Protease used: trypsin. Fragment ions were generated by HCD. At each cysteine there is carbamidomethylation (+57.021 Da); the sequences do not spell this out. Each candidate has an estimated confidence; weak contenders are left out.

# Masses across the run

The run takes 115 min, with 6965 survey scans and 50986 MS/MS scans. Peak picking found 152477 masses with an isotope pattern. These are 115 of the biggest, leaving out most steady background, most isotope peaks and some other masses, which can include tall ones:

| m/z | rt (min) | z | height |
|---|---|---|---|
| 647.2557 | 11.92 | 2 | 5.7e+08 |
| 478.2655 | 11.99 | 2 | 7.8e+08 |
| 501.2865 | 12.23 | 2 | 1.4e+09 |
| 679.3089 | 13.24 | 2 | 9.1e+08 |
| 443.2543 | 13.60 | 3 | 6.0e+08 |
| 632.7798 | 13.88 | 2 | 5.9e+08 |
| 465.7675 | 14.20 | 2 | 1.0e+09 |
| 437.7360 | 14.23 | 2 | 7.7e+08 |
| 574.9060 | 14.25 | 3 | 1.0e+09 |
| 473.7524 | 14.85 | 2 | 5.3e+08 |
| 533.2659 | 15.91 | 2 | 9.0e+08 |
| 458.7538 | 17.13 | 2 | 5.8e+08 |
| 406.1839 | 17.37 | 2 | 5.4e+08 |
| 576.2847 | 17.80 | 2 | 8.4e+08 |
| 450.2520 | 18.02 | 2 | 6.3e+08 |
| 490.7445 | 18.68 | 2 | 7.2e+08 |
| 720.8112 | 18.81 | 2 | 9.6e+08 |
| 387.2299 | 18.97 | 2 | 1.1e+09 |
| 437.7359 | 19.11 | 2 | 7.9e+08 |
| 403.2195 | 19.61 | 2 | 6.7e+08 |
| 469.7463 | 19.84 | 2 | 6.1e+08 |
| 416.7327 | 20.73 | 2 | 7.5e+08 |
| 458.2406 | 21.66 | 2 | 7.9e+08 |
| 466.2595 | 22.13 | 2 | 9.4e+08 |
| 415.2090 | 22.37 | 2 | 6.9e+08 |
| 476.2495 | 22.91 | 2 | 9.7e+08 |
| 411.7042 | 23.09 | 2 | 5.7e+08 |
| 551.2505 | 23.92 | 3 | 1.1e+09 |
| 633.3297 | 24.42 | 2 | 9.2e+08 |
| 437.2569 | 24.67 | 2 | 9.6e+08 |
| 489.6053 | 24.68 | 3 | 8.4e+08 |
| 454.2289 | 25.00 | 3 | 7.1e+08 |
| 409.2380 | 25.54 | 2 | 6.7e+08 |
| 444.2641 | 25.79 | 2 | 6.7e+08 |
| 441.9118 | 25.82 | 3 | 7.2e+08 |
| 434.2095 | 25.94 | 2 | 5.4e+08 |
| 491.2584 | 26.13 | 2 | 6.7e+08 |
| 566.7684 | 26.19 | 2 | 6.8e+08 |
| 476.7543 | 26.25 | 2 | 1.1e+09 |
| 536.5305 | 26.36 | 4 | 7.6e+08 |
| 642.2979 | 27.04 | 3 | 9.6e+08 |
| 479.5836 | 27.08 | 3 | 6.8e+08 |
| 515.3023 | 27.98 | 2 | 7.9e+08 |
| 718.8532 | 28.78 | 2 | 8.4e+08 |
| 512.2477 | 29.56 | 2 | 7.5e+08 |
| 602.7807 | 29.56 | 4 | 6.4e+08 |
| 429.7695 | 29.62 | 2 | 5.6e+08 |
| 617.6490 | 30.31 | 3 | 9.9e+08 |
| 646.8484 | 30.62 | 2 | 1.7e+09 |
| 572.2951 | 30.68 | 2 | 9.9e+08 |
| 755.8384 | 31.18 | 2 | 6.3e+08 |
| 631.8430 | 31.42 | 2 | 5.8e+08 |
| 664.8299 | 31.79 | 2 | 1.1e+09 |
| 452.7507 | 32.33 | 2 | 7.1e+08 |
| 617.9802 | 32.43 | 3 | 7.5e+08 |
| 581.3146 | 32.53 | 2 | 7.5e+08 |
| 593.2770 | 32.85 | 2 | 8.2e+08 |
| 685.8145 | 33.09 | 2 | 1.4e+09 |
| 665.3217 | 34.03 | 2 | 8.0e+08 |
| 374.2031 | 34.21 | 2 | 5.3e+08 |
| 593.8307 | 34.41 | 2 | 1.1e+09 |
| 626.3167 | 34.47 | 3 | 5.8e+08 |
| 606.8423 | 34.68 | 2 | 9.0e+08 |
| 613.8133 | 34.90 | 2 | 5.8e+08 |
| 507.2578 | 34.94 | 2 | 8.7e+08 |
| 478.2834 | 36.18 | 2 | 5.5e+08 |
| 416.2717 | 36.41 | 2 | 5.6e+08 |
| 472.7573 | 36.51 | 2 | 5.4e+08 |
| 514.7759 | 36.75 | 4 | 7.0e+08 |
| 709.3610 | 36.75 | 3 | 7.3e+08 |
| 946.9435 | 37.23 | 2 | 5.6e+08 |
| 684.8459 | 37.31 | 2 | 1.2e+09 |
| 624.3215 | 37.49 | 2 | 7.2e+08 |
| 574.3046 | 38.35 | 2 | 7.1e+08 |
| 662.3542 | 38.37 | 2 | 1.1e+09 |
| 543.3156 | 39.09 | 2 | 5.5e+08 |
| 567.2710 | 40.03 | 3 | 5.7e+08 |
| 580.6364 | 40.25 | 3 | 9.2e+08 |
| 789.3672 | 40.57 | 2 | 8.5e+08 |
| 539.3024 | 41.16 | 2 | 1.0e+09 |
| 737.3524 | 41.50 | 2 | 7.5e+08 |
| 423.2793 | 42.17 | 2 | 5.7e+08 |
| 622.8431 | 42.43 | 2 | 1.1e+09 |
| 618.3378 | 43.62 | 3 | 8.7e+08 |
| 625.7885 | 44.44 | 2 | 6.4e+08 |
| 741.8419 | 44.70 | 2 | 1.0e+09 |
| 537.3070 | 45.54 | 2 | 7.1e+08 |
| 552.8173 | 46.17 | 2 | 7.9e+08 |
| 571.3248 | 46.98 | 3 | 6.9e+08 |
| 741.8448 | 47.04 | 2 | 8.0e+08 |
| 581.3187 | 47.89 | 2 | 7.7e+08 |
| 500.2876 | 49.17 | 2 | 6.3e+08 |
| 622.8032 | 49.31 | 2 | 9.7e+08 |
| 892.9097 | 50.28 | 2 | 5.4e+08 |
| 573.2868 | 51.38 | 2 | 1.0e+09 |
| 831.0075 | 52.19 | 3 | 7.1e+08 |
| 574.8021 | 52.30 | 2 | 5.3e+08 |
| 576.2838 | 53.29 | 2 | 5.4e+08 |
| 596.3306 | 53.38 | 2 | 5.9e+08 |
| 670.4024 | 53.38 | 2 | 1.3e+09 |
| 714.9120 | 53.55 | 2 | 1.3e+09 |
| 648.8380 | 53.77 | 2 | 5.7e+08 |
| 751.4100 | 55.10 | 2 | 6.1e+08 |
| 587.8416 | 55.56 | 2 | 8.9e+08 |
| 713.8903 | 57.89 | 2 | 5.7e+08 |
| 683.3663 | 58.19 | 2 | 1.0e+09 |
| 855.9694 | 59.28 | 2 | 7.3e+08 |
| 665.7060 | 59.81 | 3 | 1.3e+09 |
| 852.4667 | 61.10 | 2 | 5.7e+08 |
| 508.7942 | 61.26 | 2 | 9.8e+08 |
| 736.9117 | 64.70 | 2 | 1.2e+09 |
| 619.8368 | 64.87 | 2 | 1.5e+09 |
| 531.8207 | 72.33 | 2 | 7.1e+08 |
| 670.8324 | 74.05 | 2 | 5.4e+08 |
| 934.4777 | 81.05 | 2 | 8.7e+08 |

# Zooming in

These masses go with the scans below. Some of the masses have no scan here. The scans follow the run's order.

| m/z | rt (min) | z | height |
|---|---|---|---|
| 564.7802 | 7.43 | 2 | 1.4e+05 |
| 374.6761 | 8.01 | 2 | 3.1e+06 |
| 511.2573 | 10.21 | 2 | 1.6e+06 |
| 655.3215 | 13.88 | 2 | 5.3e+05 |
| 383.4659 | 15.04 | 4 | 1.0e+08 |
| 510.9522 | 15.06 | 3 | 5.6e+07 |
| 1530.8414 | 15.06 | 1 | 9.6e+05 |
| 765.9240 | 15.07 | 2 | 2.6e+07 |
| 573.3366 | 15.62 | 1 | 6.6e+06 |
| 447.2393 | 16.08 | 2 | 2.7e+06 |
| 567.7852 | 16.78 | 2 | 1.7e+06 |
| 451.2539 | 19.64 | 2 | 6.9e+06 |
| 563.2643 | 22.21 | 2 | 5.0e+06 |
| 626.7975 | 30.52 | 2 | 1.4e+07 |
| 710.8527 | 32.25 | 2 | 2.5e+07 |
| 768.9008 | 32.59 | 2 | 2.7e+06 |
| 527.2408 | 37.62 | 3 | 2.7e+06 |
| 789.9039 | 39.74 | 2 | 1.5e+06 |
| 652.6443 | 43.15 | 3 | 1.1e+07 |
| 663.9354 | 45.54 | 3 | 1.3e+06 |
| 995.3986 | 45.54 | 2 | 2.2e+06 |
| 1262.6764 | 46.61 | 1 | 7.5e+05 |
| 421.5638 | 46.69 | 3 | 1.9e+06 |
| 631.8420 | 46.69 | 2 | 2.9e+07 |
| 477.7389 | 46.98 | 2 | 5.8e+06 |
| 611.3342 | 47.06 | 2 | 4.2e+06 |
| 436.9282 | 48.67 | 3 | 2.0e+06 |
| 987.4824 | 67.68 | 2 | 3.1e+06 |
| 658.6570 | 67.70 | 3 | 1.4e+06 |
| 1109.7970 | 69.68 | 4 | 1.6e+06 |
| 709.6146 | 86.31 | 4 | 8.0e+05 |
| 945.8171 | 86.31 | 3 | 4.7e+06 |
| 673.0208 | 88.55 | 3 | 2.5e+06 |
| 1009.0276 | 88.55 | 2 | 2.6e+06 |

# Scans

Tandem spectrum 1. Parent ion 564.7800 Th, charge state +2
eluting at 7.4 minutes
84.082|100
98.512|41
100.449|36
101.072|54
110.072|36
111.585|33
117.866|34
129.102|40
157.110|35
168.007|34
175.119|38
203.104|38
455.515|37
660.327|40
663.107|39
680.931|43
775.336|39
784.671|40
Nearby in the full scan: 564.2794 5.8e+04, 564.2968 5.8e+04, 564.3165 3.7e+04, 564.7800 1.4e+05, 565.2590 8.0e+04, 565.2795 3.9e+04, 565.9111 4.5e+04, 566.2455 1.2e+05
Interpreted peaks:
175.119 → y1 +R
660.327 → y5
775.336 → y6 +D
157.110 → y1-H2O
84.082 → K-NH3 immonium
101.072 → Q immonium
110.072 → H immonium
Proposed peptides:
* KPQDHSFNR: 90%

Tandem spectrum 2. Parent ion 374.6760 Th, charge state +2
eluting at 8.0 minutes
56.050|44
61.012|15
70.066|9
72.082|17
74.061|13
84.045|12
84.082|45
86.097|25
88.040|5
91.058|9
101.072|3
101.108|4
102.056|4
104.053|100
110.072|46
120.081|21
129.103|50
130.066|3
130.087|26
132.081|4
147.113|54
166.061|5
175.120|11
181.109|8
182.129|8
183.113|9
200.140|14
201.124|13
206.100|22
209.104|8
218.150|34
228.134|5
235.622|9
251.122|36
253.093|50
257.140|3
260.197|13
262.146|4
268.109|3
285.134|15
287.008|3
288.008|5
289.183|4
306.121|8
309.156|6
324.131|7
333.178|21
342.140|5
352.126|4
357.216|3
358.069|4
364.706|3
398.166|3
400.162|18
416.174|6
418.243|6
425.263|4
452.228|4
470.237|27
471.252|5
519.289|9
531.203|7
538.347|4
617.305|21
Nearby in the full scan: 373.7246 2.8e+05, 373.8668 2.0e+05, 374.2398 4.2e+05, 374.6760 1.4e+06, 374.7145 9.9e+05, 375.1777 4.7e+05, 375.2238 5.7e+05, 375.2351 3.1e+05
Interpreted peaks:
147.113 → y1 +K
218.150 → y2 +A
333.178 → y3 +D
416.174 → b4
531.203 → b5 +D
129.103 → y1-H2O
130.087 → y1-NH3
200.140 → y2-H2O
201.124 → y2-NH3
398.166 → b4-H2O
101.108 → a1
84.082 → K-NH3 immonium
88.040 → D immonium
Proposed peptides:
* KDGDDAK: 35%

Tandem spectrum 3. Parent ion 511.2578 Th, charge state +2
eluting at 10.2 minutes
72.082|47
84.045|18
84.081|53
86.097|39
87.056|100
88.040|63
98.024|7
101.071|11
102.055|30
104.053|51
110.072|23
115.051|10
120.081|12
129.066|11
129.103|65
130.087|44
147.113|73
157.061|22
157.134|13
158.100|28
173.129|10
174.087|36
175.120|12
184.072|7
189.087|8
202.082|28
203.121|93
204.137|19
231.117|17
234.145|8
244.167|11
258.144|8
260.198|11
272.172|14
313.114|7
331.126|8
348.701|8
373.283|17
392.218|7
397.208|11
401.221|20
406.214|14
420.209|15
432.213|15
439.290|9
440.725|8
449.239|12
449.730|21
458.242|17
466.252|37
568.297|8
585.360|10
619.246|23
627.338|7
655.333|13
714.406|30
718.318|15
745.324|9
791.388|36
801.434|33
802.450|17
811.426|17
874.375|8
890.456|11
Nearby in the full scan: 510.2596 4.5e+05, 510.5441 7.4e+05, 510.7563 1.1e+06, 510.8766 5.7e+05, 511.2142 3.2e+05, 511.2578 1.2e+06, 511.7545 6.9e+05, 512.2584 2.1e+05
Interpreted peaks:
147.113 → y1 +K
234.145 → y2 +S
791.388 → y7
890.456 → y8 +V
231.117 → b2 +MV
129.103 → y1-H2O
130.087 → y1-NH3
203.121 → a2
313.114 → internal NDT-H2O
331.126 → internal NDT
72.082 → V immonium
84.045 → Q-NH3 immonium
84.081 → K-NH3 immonium
87.056 → N immonium
88.040 → D immonium
101.071 → Q immonium
104.053 → M immonium
Proposed peptides:
* MVNDTQVSK: 90%

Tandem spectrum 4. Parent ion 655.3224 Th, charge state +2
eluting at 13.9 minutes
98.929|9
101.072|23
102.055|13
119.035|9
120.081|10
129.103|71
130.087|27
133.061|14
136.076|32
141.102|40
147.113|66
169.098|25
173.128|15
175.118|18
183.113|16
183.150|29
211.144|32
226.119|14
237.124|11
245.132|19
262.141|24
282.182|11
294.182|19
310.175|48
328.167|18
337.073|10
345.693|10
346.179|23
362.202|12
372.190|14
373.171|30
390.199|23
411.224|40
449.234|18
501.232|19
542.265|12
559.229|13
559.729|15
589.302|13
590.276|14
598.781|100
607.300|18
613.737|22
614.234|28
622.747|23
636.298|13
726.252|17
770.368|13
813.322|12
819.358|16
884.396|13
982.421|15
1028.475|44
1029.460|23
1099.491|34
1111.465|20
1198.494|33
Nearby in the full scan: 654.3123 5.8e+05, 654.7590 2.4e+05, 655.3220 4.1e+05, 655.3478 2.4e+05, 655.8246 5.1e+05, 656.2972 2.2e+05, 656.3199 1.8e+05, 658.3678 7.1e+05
Interpreted peaks:
147.113 → y1 +K
362.202 → y3 +SQ
449.234 → y4 +S
607.300 → y6 +SA
770.368 → y7 +Y
884.396 → y8 +N
1028.475 → y10 +GS
1099.491 → y11 +A
598.781 → y12²⁺ +P
211.144 → b2 +LP
282.182 → b3 +A
129.103 → y1-H2O
130.087 → y1-NH3
589.302 → y6-H2O
590.276 → y6-NH3
183.150 → a2
226.119 → internal PAG
101.072 → Q immonium
136.076 → Y immonium
Proposed peptides:
* LPAGSNYSASSQK: 99%
Probable co-eluting peptide: ISEYDDSQAQR, 2+, precursor 656.30. Ions: y1 175.118, y7 819.358, y8 982.421, y9 1111.465, y10 1198.494

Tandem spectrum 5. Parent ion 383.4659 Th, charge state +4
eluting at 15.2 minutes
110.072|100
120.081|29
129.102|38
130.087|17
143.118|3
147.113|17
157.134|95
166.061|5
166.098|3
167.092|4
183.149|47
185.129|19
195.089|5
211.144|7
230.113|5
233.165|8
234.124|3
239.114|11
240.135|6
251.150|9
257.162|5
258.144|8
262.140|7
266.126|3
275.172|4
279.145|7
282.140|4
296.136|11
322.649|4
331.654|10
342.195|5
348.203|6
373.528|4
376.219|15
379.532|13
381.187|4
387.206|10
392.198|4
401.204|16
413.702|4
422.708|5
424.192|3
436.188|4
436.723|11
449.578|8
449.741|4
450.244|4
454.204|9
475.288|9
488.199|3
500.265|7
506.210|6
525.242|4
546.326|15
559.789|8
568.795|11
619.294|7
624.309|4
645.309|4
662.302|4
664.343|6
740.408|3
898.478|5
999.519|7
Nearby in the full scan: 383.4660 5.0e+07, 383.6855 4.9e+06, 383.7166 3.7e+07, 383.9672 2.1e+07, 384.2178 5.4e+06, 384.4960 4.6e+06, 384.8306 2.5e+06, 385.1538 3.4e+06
Interpreted peaks:
147.113 → y1 +K
275.172 → y2 +Q
376.219 → y3 +T
475.288 → y4 +V
546.326 → y5 +A
342.195 → y6²⁺ +H
740.408 → y7 +G
898.478 → y9 +SA
449.741 → y9²⁺
999.519 → y10 +T
500.265 → y10²⁺
568.795 → y11²⁺ +H
379.532 → y11³⁺
449.578 → y13³⁺ +PI
185.129 → b2 +AL
129.102 → y1-H2O
130.087 → y1-NH3
257.162 → y2-H2O
258.144 → y2-NH3
559.789 → y11-H2O²⁺
157.134 → a2
167.092 → internal GH-CO
183.149 → internal LP-CO
195.089 → internal GH
211.144 → internal LP
230.113 → internal TQ
239.114 → internal HT
251.150 → internal IH
266.126 → internal AGH
348.203 → internal PIH
110.072 → H immonium
450.244 → y9²⁺ M+1
Proposed peptides:
* ALPIHTSAGHAVTQK: 99%

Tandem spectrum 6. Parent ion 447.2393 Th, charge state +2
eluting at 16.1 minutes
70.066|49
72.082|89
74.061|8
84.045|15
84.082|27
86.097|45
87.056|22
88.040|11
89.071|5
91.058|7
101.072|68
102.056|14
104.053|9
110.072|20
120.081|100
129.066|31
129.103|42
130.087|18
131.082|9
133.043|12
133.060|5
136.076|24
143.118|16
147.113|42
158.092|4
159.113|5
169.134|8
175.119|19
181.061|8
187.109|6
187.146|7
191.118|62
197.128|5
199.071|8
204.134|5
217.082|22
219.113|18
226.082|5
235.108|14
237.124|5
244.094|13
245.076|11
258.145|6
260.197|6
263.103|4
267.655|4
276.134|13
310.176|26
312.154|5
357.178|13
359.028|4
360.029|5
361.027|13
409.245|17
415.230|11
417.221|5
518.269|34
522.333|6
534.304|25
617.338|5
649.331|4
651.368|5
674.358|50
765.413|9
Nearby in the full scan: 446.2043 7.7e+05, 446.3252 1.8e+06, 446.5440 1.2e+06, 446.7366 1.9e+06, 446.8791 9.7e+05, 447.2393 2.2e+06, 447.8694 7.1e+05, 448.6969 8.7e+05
Interpreted peaks:
147.113 → y1 +K
310.176 → y2 +Y
409.245 → y3 +V
522.333 → y4 +I
651.368 → y5 +E
765.413 → y6 +N
129.066 → b2 +GA
129.103 → y1-H2O
130.087 → y1-NH3
226.082 → b3-NH3
101.072 → a2
357.178 → internal NEI
72.082 → V immonium
84.045 → E-H2O immonium
84.082 → K-NH3 immonium
86.097 → L/I immonium
87.056 → N immonium
102.056 → E immonium
136.076 → Y immonium
Proposed peptides:
* GANEIVYK: 99%

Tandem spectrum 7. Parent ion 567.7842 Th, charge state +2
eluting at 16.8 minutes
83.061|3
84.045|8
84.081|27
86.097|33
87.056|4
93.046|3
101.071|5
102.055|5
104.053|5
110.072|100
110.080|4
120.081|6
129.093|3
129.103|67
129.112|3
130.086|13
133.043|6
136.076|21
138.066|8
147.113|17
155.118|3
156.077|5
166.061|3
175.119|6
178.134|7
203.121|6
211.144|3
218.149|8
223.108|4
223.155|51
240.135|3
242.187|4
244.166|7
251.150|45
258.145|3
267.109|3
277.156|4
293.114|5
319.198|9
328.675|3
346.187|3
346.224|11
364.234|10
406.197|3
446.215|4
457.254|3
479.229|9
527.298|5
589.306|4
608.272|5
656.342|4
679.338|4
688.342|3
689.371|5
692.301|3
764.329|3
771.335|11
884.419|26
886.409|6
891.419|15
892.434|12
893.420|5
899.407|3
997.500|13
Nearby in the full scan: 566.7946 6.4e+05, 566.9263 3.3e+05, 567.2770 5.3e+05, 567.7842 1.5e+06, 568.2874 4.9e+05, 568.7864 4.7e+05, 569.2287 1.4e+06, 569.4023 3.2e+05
Interpreted peaks:
147.113 → y1 +K
218.149 → y2 +A
319.198 → y3 +T
479.229 → y4 +C
608.272 → y5 +E
771.335 → y6 +Y
884.419 → y7 +I
997.500 → y8 +L
251.150 → b2 +HL
364.234 → b3 +I
527.298 → b4 +Y
656.342 → b5 +E
328.675 → b5²⁺
129.103 → y1-H2O
130.086 → y1-NH3
346.224 → b3-H2O
899.407 → b7-H2O
223.155 → a2
277.156 → internal IY
293.114 → internal YE
406.197 → internal IYE
84.045 → E-H2O immonium
84.081 → K-NH3 immonium
86.097 → L/I immonium
102.055 → E immonium
110.072 → H immonium
133.043 → C(cam) immonium
136.076 → Y immonium
Proposed peptides:
* HLIYECTAK: 99%

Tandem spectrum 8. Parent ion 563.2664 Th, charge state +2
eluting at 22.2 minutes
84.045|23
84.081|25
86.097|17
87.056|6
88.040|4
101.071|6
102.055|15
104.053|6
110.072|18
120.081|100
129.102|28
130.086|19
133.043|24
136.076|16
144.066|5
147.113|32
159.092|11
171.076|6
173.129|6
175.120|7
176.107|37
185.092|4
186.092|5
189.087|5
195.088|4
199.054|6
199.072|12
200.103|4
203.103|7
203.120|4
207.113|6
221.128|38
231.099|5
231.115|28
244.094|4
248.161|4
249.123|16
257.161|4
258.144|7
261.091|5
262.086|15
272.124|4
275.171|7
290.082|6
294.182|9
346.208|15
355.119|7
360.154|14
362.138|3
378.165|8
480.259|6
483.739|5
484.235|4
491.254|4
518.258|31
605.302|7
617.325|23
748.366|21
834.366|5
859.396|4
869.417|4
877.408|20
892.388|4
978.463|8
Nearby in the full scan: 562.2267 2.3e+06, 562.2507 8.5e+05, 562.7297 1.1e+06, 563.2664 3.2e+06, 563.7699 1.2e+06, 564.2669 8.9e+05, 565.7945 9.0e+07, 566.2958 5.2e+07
Interpreted peaks:
147.113 → y1 +K
275.171 → y2 +Q
346.208 → y3 +A
518.258 → y5 +GD
617.325 → y6 +V
748.366 → y7 +M
877.408 → y8 +E
978.463 → y9 +T
249.123 → b2 +FT
378.165 → b3 +E
129.102 → y1-H2O
130.086 → y1-NH3
257.161 → y2-H2O
258.144 → y2-NH3
859.396 → y8-H2O
231.115 → b2-H2O
360.154 → b3-H2O
221.128 → a2
200.103 → internal AQ
203.103 → internal TE-CO
231.099 → internal TE
244.094 → internal GDA
261.091 → internal EM
272.124 → internal VGD
362.138 → internal TEM
84.045 → E-H2O immonium
84.081 → K-NH3 immonium
88.040 → D immonium
101.071 → Q immonium
102.055 → E immonium
104.053 → M immonium
120.081 → F immonium
Proposed peptides:
* FTEMVGDAQK: 99%

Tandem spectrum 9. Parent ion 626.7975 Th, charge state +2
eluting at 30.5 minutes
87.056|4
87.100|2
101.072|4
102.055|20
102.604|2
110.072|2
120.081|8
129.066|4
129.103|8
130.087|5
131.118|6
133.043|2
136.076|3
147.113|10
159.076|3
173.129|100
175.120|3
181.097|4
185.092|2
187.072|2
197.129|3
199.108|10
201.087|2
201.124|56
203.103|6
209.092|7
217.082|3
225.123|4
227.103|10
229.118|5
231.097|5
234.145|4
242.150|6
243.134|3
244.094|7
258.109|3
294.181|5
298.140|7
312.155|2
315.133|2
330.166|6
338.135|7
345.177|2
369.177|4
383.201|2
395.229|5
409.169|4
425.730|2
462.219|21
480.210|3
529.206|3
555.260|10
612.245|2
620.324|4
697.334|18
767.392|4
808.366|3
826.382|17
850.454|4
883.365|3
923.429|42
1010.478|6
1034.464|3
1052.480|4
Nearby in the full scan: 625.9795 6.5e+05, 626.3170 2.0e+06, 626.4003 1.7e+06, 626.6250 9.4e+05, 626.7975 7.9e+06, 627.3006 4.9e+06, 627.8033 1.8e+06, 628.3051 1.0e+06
Interpreted peaks:
147.113 → y1 +K
294.181 → y2 +F
395.229 → y3 +T
555.260 → y4 +C
697.334 → y6 +AA
826.382 → y7 +E
923.429 → y8 +P
462.219 → y8²⁺
1052.480 → y9 +E
201.124 → b2 +SL
330.166 → b3 +E
129.103 → y1-H2O
130.087 → y1-NH3
808.366 → y7-H2O
1034.464 → y9-H2O
312.155 → b3-H2O
173.129 → a2
199.108 → internal EP-CO
201.087 → internal EA
209.092 → internal EP-H2O
225.123 → internal LE-H2O
227.103 → internal EP
243.134 → internal LE
298.140 → internal PEA
369.177 → internal PEAA
529.206 → internal PEAAC
102.055 → E immonium
120.081 → F immonium
133.043 → C(cam) immonium
Proposed peptides:
* SLEPEAACTFK: 99%

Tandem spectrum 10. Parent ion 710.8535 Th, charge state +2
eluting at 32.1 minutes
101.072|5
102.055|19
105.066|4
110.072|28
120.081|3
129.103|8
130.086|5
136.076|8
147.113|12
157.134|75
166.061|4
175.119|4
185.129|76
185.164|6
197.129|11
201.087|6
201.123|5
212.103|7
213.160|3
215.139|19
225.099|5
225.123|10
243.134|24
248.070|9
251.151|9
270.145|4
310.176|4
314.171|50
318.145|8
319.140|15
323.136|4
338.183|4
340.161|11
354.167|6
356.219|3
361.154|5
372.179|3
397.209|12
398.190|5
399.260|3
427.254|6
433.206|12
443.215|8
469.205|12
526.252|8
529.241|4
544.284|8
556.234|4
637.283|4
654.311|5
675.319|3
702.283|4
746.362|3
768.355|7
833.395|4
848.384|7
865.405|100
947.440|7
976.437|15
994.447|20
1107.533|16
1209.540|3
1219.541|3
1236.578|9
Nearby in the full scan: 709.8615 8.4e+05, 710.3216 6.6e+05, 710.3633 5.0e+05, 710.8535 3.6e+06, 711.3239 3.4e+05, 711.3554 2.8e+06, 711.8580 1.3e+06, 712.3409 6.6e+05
Interpreted peaks:
147.113 → y1 +K
310.176 → y2 +Y
397.209 → y3 +S
526.252 → y4 +E
654.311 → y5 +Q
768.355 → y6 +N
865.405 → y7 +P
433.206 → y7²⁺
994.447 → y8 +E
1107.533 → y9 +L
1236.578 → y10 +E
185.129 → b2 +AL
314.171 → b3 +E
427.254 → b4 +L
129.103 → y1-H2O
130.086 → y1-NH3
637.283 → y5-NH3
848.384 → y7-NH3
976.437 → y8-H2O
1219.541 → y10-NH3
157.134 → a2
399.260 → a4
212.103 → internal PN
215.139 → internal LE-CO
225.123 → internal LE-H2O
243.134 → internal LE
340.161 → internal PNQ
354.167 → internal ELE-H2O
356.219 → internal LEL
372.179 → internal ELE
469.205 → internal EPNQ
556.234 → internal PNQES
101.072 → Q immonium
102.055 → E immonium
136.076 → Y immonium
Proposed peptides:
* ALELEPNQESYK: 99%

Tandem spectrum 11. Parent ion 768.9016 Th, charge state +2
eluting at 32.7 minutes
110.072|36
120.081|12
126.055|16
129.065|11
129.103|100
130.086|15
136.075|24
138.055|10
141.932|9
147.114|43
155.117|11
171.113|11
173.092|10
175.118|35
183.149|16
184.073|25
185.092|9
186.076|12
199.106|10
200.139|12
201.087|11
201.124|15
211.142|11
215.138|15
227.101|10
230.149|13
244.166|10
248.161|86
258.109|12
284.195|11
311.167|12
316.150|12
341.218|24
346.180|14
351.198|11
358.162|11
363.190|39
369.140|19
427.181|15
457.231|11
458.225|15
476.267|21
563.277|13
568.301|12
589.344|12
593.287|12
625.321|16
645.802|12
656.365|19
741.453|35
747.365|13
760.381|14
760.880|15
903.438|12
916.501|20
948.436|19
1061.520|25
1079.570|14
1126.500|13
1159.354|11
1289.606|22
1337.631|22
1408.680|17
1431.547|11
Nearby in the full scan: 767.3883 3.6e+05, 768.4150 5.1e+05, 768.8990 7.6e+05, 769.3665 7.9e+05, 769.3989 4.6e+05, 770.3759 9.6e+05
Interpreted peaks:
147.114 → y1 +K
248.161 → y2 +T
363.190 → y3 +D
476.267 → y4 +I
916.501 → y8
1079.570 → y9 +Y
1408.680 → y12 +AEE
200.139 → b2 +KA
458.225 → b4 +EE
948.436 → b8
1061.520 → b9 +L
129.103 → y1-H2O
130.086 → y1-NH3
230.149 → y2-H2O
311.167 → b3-H2O
760.381 → parent-NH3²⁺
136.075 → Y immonium
760.880 → parent-NH3²⁺ M+1
Proposed peptides:
* KAEEYAQQLIDTK: 99%

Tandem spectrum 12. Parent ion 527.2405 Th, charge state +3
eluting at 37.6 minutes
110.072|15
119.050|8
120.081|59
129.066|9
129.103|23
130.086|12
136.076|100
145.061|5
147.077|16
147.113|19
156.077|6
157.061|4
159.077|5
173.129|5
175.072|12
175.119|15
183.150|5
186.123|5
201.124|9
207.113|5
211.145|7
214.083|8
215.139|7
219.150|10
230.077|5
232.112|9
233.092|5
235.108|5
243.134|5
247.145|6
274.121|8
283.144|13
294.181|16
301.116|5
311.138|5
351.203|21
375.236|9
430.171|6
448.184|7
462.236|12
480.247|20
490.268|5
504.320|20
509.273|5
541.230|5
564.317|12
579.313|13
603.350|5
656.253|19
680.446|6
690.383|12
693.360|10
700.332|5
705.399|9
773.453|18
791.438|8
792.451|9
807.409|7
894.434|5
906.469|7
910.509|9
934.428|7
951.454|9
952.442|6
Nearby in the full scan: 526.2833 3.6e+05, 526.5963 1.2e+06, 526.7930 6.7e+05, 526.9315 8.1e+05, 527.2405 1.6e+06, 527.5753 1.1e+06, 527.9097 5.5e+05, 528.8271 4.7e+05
Interpreted peaks:
147.113 → y1 +K
294.181 → y2 +F
351.203 → y3 +G
480.247 → y4 +E
579.313 → y5 +V
693.360 → y6 +N
807.409 → y7 +N
894.434 → y8 +S
951.454 → y9 +G
175.072 → b2 +SS
129.103 → y1-H2O
130.086 → y1-NH3
462.236 → y4-H2O
232.112 → y4-NH3²⁺
934.428 → y9-NH3
157.061 → b2-H2O
214.083 → b3-H2O
301.116 → b4-H2O
448.184 → b5-H2O
147.077 → a2
145.061 → internal SG
207.113 → internal SF-CO
235.108 → internal SF
283.144 → internal FY-CO
311.138 → internal FY
120.081 → F immonium
136.076 → Y immonium
Proposed peptides:
* SSGSFYGSNNVEGFK: 99%
Probable co-eluting peptide: YNDNYHGLIDTVR, 3+, precursor 527.26. Ions: y1 175.119, y3 375.236, y5 603.350, y7 773.453, y8 910.509

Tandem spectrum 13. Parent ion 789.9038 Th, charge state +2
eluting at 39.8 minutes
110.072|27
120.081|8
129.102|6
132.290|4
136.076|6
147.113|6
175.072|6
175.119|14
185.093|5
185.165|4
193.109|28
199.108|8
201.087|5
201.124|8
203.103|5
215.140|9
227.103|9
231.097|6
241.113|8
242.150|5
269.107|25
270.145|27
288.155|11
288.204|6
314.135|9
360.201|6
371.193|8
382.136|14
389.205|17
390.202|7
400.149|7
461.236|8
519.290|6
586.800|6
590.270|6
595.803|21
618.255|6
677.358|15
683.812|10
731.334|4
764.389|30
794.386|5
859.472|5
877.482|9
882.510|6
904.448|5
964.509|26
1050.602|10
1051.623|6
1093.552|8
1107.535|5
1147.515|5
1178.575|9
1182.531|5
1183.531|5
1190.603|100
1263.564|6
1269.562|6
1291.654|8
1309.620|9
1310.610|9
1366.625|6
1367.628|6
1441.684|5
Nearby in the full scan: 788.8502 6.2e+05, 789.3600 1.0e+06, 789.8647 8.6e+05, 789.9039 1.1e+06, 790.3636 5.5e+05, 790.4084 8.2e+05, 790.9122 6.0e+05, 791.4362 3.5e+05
Interpreted peaks:
175.119 → y1 +R
519.290 → y5
677.358 → y7 +GT
764.389 → y8 +S
877.482 → y9 +L
964.509 → y10 +S
1093.552 → y11 +E
1190.603 → y12 +P
595.803 → y12²⁺
1291.654 → y13 +T
175.072 → b2 +SS
288.155 → b3 +L
389.205 → b4 +T
859.472 → y9-H2O
586.800 → y12-H2O²⁺
270.145 → b3-H2O
371.193 → b4-H2O
199.108 → internal TP
201.124 → internal SL
215.140 → internal LT
227.103 → internal PE
314.135 → internal PES
Proposed peptides:
* SSLTPESLSGTGLSSR: 99%

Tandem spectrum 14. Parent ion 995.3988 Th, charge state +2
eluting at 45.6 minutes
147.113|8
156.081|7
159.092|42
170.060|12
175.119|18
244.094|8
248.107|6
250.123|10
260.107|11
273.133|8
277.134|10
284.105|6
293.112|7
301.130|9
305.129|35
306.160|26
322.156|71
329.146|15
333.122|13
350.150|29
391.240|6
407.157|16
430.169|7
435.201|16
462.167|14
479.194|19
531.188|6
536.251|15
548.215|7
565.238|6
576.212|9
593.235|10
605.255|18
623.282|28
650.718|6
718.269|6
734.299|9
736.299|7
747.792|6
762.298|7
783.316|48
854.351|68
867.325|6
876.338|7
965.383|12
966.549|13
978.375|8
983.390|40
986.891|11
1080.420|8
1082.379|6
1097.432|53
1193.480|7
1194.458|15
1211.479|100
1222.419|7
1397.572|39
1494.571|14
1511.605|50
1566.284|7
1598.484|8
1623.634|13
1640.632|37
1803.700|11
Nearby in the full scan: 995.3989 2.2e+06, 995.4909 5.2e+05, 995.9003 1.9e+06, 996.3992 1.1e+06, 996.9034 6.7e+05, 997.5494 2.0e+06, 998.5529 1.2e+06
Interpreted peaks:
175.119 → y1 +R
306.160 → y2 +M
435.201 → y3 +E
536.251 → y4 +T
623.282 → y5 +S
783.316 → y6 +C
854.351 → y7 +A
983.390 → y8 +E
1097.432 → y9 +N
1211.479 → y10 +N
1397.572 → y11 +W
1511.605 → y12 +N
1640.632 → y13 +E
1803.700 → y14 +Y
350.150 → b2 +WY
479.194 → b3 +E
593.235 → b4 +N
965.383 → y8-H2O
1080.420 → y9-NH3
1193.480 → y10-H2O
1194.458 → y10-NH3
1494.571 → y12-NH3
747.792 → y12-NH3²⁺
1623.634 → y13-NH3
576.212 → b4-NH3
762.298 → b5-NH3
876.338 → b6-NH3
322.156 → a2
565.238 → a4
986.891 → parent-NH3²⁺
244.094 → internal EN
273.133 → internal NW-CO
293.112 → internal YE
301.130 → internal NW
407.157 → internal YEN
159.092 → W immonium
Proposed peptides:
* WYENWNNEACSTEMR: 99%

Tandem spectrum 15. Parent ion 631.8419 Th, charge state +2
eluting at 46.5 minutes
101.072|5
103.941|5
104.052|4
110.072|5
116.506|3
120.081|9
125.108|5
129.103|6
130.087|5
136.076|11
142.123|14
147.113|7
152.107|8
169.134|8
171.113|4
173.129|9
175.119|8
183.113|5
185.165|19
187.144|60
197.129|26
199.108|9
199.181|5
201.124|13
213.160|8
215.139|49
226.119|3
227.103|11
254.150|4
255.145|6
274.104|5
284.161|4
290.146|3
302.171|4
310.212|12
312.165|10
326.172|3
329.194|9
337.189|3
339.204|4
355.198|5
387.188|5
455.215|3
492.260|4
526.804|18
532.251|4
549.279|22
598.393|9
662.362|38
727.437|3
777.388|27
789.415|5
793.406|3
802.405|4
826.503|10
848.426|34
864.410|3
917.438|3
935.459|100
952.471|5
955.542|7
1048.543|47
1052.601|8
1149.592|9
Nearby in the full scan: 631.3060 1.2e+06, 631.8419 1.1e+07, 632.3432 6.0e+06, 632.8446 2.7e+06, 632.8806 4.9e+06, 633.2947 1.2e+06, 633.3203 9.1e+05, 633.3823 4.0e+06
Interpreted peaks:
175.119 → y1 +R
329.194 → y3 +GP
492.260 → y4 +Y
549.279 → y5 +G
662.362 → y6 +L
777.388 → y7 +D
848.426 → y8 +A
935.459 → y9 +S
1048.543 → y10 +I
1149.592 → y11 +T
215.139 → b2 +LT
255.145 → y2-NH3
312.165 → y3-NH3
532.251 → y5-NH3
197.129 → b2-H2O
310.212 → b3-H2O
187.144 → a2
171.113 → internal LG
173.129 → internal IS-CO
183.113 → internal IS-H2O
201.124 → internal IS
274.104 → internal SAD
284.161 → internal TIS-H2O
302.171 → internal TIS
387.188 → internal ISAD
136.076 → Y immonium
Proposed peptides:
* LTISADLGYGPR: 99%

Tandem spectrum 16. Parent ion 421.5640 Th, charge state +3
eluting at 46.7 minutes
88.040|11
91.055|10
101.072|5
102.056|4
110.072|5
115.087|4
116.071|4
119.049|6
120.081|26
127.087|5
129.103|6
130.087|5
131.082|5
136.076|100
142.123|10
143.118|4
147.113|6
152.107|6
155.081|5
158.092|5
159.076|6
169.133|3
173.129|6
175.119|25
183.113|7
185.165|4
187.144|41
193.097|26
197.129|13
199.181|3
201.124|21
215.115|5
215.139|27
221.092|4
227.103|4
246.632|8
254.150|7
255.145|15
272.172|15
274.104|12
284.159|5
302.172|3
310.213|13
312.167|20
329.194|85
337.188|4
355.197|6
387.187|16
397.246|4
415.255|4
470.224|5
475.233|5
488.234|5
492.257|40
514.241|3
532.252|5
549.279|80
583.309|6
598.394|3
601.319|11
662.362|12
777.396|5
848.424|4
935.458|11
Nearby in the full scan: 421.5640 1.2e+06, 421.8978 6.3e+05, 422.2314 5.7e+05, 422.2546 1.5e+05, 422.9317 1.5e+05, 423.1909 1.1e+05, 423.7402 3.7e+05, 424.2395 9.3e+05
Same neutral mass as scan 15, at another charge and at about the same time. The peaks in common include scan 15's y1, y3, y4, y5, y6, y7, y8 and y9.
Interpreted peaks:
175.119 → y1 +R
272.172 → y2 +P
329.194 → y3 +G
492.257 → y4 +Y
246.632 → y4²⁺
549.279 → y5 +G
662.362 → y6 +L
777.396 → y7 +D
848.424 → y8 +A
935.458 → y9 +S
215.139 → b2 +LT
415.255 → b4 +IS
601.319 → b6 +AD
158.092 → y1-NH3
255.145 → y2-NH3
312.167 → y3-NH3
475.233 → y4-NH3
532.252 → y5-NH3
197.129 → b2-H2O
310.213 → b3-H2O
397.246 → b4-H2O
583.309 → b6-H2O
187.144 → a2
127.087 → internal GP-CO
131.082 → internal SA-CO
155.081 → internal GP
159.076 → internal SA
173.129 → internal IS-CO
183.113 → internal IS-H2O
193.097 → internal GY-CO
201.124 → internal IS
221.092 → internal GY
274.104 → internal SAD
284.159 → internal TIS-H2O
302.172 → internal TIS
387.187 → internal ISAD
88.040 → D immonium
136.076 → Y immonium
Proposed peptides:
* LTISADLGYGPR: 99%

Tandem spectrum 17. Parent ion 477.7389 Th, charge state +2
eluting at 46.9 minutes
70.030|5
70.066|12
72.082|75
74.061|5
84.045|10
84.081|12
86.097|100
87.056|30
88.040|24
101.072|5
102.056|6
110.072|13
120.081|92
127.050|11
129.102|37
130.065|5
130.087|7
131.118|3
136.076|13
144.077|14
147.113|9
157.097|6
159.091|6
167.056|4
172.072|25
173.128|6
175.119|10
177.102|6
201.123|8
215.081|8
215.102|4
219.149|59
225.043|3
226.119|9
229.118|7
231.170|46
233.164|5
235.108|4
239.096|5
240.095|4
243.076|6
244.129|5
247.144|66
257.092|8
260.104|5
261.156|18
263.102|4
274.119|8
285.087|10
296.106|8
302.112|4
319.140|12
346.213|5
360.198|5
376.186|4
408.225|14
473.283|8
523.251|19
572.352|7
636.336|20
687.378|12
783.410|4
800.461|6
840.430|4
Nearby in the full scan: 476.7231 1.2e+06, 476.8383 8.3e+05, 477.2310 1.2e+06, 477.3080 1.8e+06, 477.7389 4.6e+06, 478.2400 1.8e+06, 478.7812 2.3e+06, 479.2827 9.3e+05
Interpreted peaks:
147.113 → y1 +K
261.156 → y2 +N
408.225 → y3 +F
523.251 → y4 +D
636.336 → y5 +L
783.410 → y6 +F
840.430 → y7 +G
172.072 → b2 +NG
319.140 → b3 +F
129.102 → y1-H2O
130.087 → y1-NH3
244.129 → y2-NH3
302.112 → b3-NH3
87.056 → a1
144.077 → a2
376.186 → internal FLD
84.081 → K-NH3 immonium
86.097 → L/I immonium
88.040 → D immonium
120.081 → F immonium
Proposed peptides:
* NGFLDFNK: 99%

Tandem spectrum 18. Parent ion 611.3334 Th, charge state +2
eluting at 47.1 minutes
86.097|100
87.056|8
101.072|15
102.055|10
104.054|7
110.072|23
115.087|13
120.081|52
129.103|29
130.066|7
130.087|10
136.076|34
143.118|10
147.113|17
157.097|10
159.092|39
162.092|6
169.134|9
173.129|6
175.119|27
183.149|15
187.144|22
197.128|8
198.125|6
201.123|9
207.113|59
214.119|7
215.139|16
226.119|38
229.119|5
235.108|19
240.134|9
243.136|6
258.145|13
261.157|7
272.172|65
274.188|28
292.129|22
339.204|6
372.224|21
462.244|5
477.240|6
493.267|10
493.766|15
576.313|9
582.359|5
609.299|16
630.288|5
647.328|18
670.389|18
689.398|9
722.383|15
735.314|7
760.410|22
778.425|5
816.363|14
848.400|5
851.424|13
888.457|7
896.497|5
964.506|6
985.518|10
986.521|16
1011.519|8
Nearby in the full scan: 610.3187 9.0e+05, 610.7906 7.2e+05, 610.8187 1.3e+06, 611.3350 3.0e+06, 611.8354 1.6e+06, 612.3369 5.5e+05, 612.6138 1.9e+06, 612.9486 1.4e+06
Interpreted peaks:
175.119 → y1 +R
274.188 → y2 +V
609.299 → y5 +GYD
722.383 → y6 +I
851.424 → y7 +E
964.506 → y8 +L
157.097 → b2 +GV
258.145 → b3 +T
240.134 → b3-H2O
129.103 → a2
86.097 → L/I immonium
102.055 → E immonium
136.076 → Y immonium
Proposed peptides:
* GVTLEIGYDVR: 90%

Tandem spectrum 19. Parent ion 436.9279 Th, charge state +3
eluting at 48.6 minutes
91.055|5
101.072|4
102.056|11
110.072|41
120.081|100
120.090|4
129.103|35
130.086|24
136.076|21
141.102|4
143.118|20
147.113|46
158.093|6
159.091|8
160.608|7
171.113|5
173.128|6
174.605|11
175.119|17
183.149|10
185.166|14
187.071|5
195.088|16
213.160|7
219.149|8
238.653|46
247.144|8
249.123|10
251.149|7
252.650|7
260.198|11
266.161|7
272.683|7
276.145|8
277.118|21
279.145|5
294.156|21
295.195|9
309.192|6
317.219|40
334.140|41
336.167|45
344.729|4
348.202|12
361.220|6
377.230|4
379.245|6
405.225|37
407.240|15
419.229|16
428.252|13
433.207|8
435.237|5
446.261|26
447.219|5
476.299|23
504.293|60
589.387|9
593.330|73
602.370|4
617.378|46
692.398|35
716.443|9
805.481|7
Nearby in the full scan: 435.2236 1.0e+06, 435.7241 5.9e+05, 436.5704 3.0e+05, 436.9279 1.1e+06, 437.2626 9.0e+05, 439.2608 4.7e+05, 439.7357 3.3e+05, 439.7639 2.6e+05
Interpreted peaks:
147.113 → y1 +K
260.198 → y2 +I
317.219 → y3 +G
446.261 → y4 +E
593.330 → y5 +F
692.398 → y6 +V
805.481 → y7 +L
348.202 → b3 +PIH
174.605 → b3²⁺
405.225 → b4 +G
504.293 → b5 +V
252.650 → b5²⁺
617.378 → b6 +L
309.192 → b6²⁺
716.443 → b7 +V
129.103 → y1-H2O
130.086 → y1-NH3
428.252 → y4-H2O
183.149 → a2
377.230 → a4
476.299 → a5
143.118 → internal GI-CO
171.113 → internal GI
185.166 → internal VL-CO
187.071 → internal EG
195.088 → internal HG
213.160 → internal VL
219.149 → internal VF-CO
247.144 → internal VF
249.123 → internal FE-CO
251.149 → internal IH
277.118 → internal FE
294.156 → internal HGV
334.140 → internal FEG
407.240 → internal IHGV
433.207 → internal VFEG
102.056 → E immonium
110.072 → H immonium
120.081 → F immonium
Proposed peptides:
* PIHGVLVFEGIK: 99%

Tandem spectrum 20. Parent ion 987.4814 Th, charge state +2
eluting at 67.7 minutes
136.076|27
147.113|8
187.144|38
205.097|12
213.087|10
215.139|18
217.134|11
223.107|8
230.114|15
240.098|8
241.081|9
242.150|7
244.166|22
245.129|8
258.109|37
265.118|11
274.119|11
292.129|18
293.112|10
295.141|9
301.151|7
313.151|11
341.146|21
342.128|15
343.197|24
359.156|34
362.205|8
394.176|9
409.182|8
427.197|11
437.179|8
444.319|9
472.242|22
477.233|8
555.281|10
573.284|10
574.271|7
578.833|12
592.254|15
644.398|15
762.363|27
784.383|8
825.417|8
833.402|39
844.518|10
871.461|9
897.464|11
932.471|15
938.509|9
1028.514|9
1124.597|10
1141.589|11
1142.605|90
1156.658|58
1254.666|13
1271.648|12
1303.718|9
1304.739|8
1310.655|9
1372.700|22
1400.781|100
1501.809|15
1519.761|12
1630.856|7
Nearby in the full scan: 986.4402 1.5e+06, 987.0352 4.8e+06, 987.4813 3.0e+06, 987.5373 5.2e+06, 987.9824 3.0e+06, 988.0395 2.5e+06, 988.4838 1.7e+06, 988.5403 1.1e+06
Interpreted peaks:
147.113 → y1 +K
362.205 → y3 +TN
477.233 → y4 +D
592.254 → y5 +D
762.363 → y7 +GL
833.402 → y8 +A
932.471 → y9 +V
1142.605 → y11 +PL
1271.648 → y12 +E
1372.700 → y13 +T
1519.761 → y14 +F
205.097 → b2 +FG
292.129 → b3 +S
1124.597 → y11-H2O
274.119 → b3-H2O
437.179 → b4-H2O
242.150 → internal AGL
136.076 → Y immonium
Proposed peptides:
* FGSYFTEPLVAGLDDTNK: 99%

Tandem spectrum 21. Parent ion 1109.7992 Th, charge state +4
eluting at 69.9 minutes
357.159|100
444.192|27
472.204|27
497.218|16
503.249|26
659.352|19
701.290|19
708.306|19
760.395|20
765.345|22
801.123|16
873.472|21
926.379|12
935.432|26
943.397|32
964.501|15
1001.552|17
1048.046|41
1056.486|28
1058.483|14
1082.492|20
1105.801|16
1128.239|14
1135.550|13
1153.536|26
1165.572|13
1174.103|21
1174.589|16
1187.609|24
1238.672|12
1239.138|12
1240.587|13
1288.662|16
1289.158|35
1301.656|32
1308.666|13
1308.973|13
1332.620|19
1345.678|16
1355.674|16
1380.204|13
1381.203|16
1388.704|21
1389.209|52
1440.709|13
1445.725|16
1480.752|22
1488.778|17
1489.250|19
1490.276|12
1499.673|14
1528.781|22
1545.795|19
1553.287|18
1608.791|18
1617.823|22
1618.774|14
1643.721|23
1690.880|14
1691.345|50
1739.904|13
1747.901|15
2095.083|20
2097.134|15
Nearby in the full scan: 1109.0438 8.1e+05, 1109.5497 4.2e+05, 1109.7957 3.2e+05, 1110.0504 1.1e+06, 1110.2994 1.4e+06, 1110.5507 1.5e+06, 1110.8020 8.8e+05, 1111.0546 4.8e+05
Interpreted peaks:
503.249 → y5
659.352 → y6 +R
760.395 → y7 +T
873.472 → y8 +L
1001.552 → y9 +Q
1187.609 → y10 +W
1301.656 → y11 +N
1528.781 → y13 +QV
2095.083 → y19
1048.046 → y19²⁺
1288.662 → y23²⁺
1388.704 → y25²⁺ +SI
1488.778 → y27²⁺ +SI
1690.880 → y30²⁺ +FEQ
357.159 → b3 +CPV
444.192 → b4 +S
701.290 → b7 +AGE
943.397 → b9 +NQ
1056.486 → b10 +I
1380.204 → y25-NH3²⁺
1608.791 → y29-NH3²⁺
497.218 → b5-H2O
926.379 → b9-NH3
1643.721 → b15-NH3
1289.158 → y23²⁺ M+1
1389.209 → y25²⁺ M+1
Proposed peptides:
* CPVSAGENQIFEQSISITENHPAGEVIQVNWQLTRPDSGK: 90%

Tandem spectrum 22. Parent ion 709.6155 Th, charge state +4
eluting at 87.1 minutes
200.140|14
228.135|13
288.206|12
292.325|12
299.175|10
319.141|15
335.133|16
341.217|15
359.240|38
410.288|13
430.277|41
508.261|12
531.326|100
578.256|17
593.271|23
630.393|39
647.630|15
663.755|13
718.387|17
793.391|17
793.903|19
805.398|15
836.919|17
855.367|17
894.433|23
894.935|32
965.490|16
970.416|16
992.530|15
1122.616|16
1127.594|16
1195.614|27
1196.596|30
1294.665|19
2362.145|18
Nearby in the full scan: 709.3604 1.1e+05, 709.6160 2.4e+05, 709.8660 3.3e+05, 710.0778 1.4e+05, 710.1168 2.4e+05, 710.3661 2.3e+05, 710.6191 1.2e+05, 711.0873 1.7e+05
Interpreted peaks:
288.206 → y2 +LR
359.240 → y3 +A
430.277 → y4 +A
531.326 → y5 +T
630.393 → y6 +V
1294.665 → y12
836.919 → y16²⁺
894.433 → y17²⁺ +D
335.133 → b3 +YNG
578.256 → b5-NH3
200.140 → internal IN-CO
228.135 → internal IN
319.141 → internal NGF
341.217 → internal LIN
894.935 → y17²⁺ M+1
Proposed peptides:
* YNGFLINLIDSPGHVDFSSEVTAALR: 90%

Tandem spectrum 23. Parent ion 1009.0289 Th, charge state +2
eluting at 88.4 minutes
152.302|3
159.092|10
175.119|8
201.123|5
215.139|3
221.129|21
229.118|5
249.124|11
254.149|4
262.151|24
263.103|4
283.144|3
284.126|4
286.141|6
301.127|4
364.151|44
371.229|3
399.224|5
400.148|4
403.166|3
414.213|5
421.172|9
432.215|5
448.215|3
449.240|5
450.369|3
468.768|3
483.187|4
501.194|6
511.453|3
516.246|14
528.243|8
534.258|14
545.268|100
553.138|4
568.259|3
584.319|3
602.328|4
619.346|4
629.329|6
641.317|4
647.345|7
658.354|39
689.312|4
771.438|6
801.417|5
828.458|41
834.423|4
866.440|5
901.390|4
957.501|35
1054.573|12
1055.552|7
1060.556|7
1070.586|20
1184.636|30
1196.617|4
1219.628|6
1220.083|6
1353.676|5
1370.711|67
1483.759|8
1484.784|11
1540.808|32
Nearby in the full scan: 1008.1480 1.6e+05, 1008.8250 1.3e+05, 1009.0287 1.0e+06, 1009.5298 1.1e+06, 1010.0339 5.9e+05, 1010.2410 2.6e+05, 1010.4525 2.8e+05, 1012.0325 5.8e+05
Interpreted peaks:
175.119 → y1 +R
262.151 → y2 +S
448.215 → y4 +GE
545.268 → y5 +P
658.354 → y6 +L
771.438 → y7 +I
828.458 → y8 +G
957.501 → y9 +E
1070.586 → y10 +L
1184.636 → y11 +N
1370.711 → y12 +W
1540.808 → y14 +GI
249.124 → b2 +TF
364.151 → b3 +D
534.258 → b5 +IG
647.345 → b6 +I
1060.556 → b9 +WNL
528.243 → y5-NH3
1353.676 → y12-NH3
516.246 → b5-H2O
629.329 → b6-H2O
221.129 → a2
619.346 → a6
201.123 → internal DI-CO
229.118 → internal DI
263.103 → internal FD
284.126 → internal PGE
286.141 → internal DIG
301.127 → internal WN
399.224 → internal DIGI
414.213 → internal IWN
159.092 → W immonium
Proposed peptides:
* TFDIGIWNLEGILPGESR: 99%

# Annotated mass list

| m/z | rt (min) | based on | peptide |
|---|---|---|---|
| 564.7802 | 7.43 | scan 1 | KPQDHSFNR |
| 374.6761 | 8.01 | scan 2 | KDGDDAK (only a guess) |
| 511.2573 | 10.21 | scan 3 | MVNDTQVSK |
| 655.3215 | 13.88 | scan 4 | LPAGSNYSASSQK |
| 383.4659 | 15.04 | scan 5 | ALPIHTSAGHAVTQK |
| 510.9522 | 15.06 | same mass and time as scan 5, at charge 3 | ALPIHTSAGHAVTQK |
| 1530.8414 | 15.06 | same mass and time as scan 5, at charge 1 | ALPIHTSAGHAVTQK |
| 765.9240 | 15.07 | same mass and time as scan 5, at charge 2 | ALPIHTSAGHAVTQK |
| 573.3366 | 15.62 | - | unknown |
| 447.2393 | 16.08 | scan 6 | GANEIVYK |
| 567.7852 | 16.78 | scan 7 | HLIYECTAK |
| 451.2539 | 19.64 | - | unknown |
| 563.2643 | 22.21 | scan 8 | FTEMVGDAQK |
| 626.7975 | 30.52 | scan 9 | SLEPEAACTFK |
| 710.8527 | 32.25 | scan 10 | ALELEPNQESYK |
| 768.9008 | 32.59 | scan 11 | KAEEYAQQLIDTK |
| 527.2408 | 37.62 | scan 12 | SSGSFYGSNNVEGFK |
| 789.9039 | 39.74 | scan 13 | SSLTPESLSGTGLSSR |
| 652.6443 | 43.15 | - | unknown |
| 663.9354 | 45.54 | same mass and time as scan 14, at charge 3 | WYENWNNEACSTEMR |
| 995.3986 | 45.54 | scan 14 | WYENWNNEACSTEMR |
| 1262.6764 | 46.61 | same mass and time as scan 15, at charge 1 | LTISADLGYGPR |
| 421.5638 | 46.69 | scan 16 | LTISADLGYGPR |
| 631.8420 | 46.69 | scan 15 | LTISADLGYGPR |
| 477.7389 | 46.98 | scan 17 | NGFLDFNK |
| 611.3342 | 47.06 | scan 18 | GVTLEIGYDVR |
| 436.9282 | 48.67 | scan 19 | PIHGVLVFEGIK |
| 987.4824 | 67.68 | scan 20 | FGSYFTEPLVAGLDDTNK |
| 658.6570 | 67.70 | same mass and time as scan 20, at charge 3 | FGSYFTEPLVAGLDDTNK |
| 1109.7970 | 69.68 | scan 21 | CPVSAGENQIFEQSISITENHPAGEVIQVNWQLTRPDSGK |
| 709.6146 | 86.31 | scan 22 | YNGFLINLIDSPGHVDFSSEVTAALR |
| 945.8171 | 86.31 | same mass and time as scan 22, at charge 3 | YNGFLINLIDSPGHVDFSSEVTAALR |
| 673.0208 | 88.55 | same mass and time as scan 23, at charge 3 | TFDIGIWNLEGILPGESR |
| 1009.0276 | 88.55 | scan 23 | TFDIGIWNLEGILPGESR |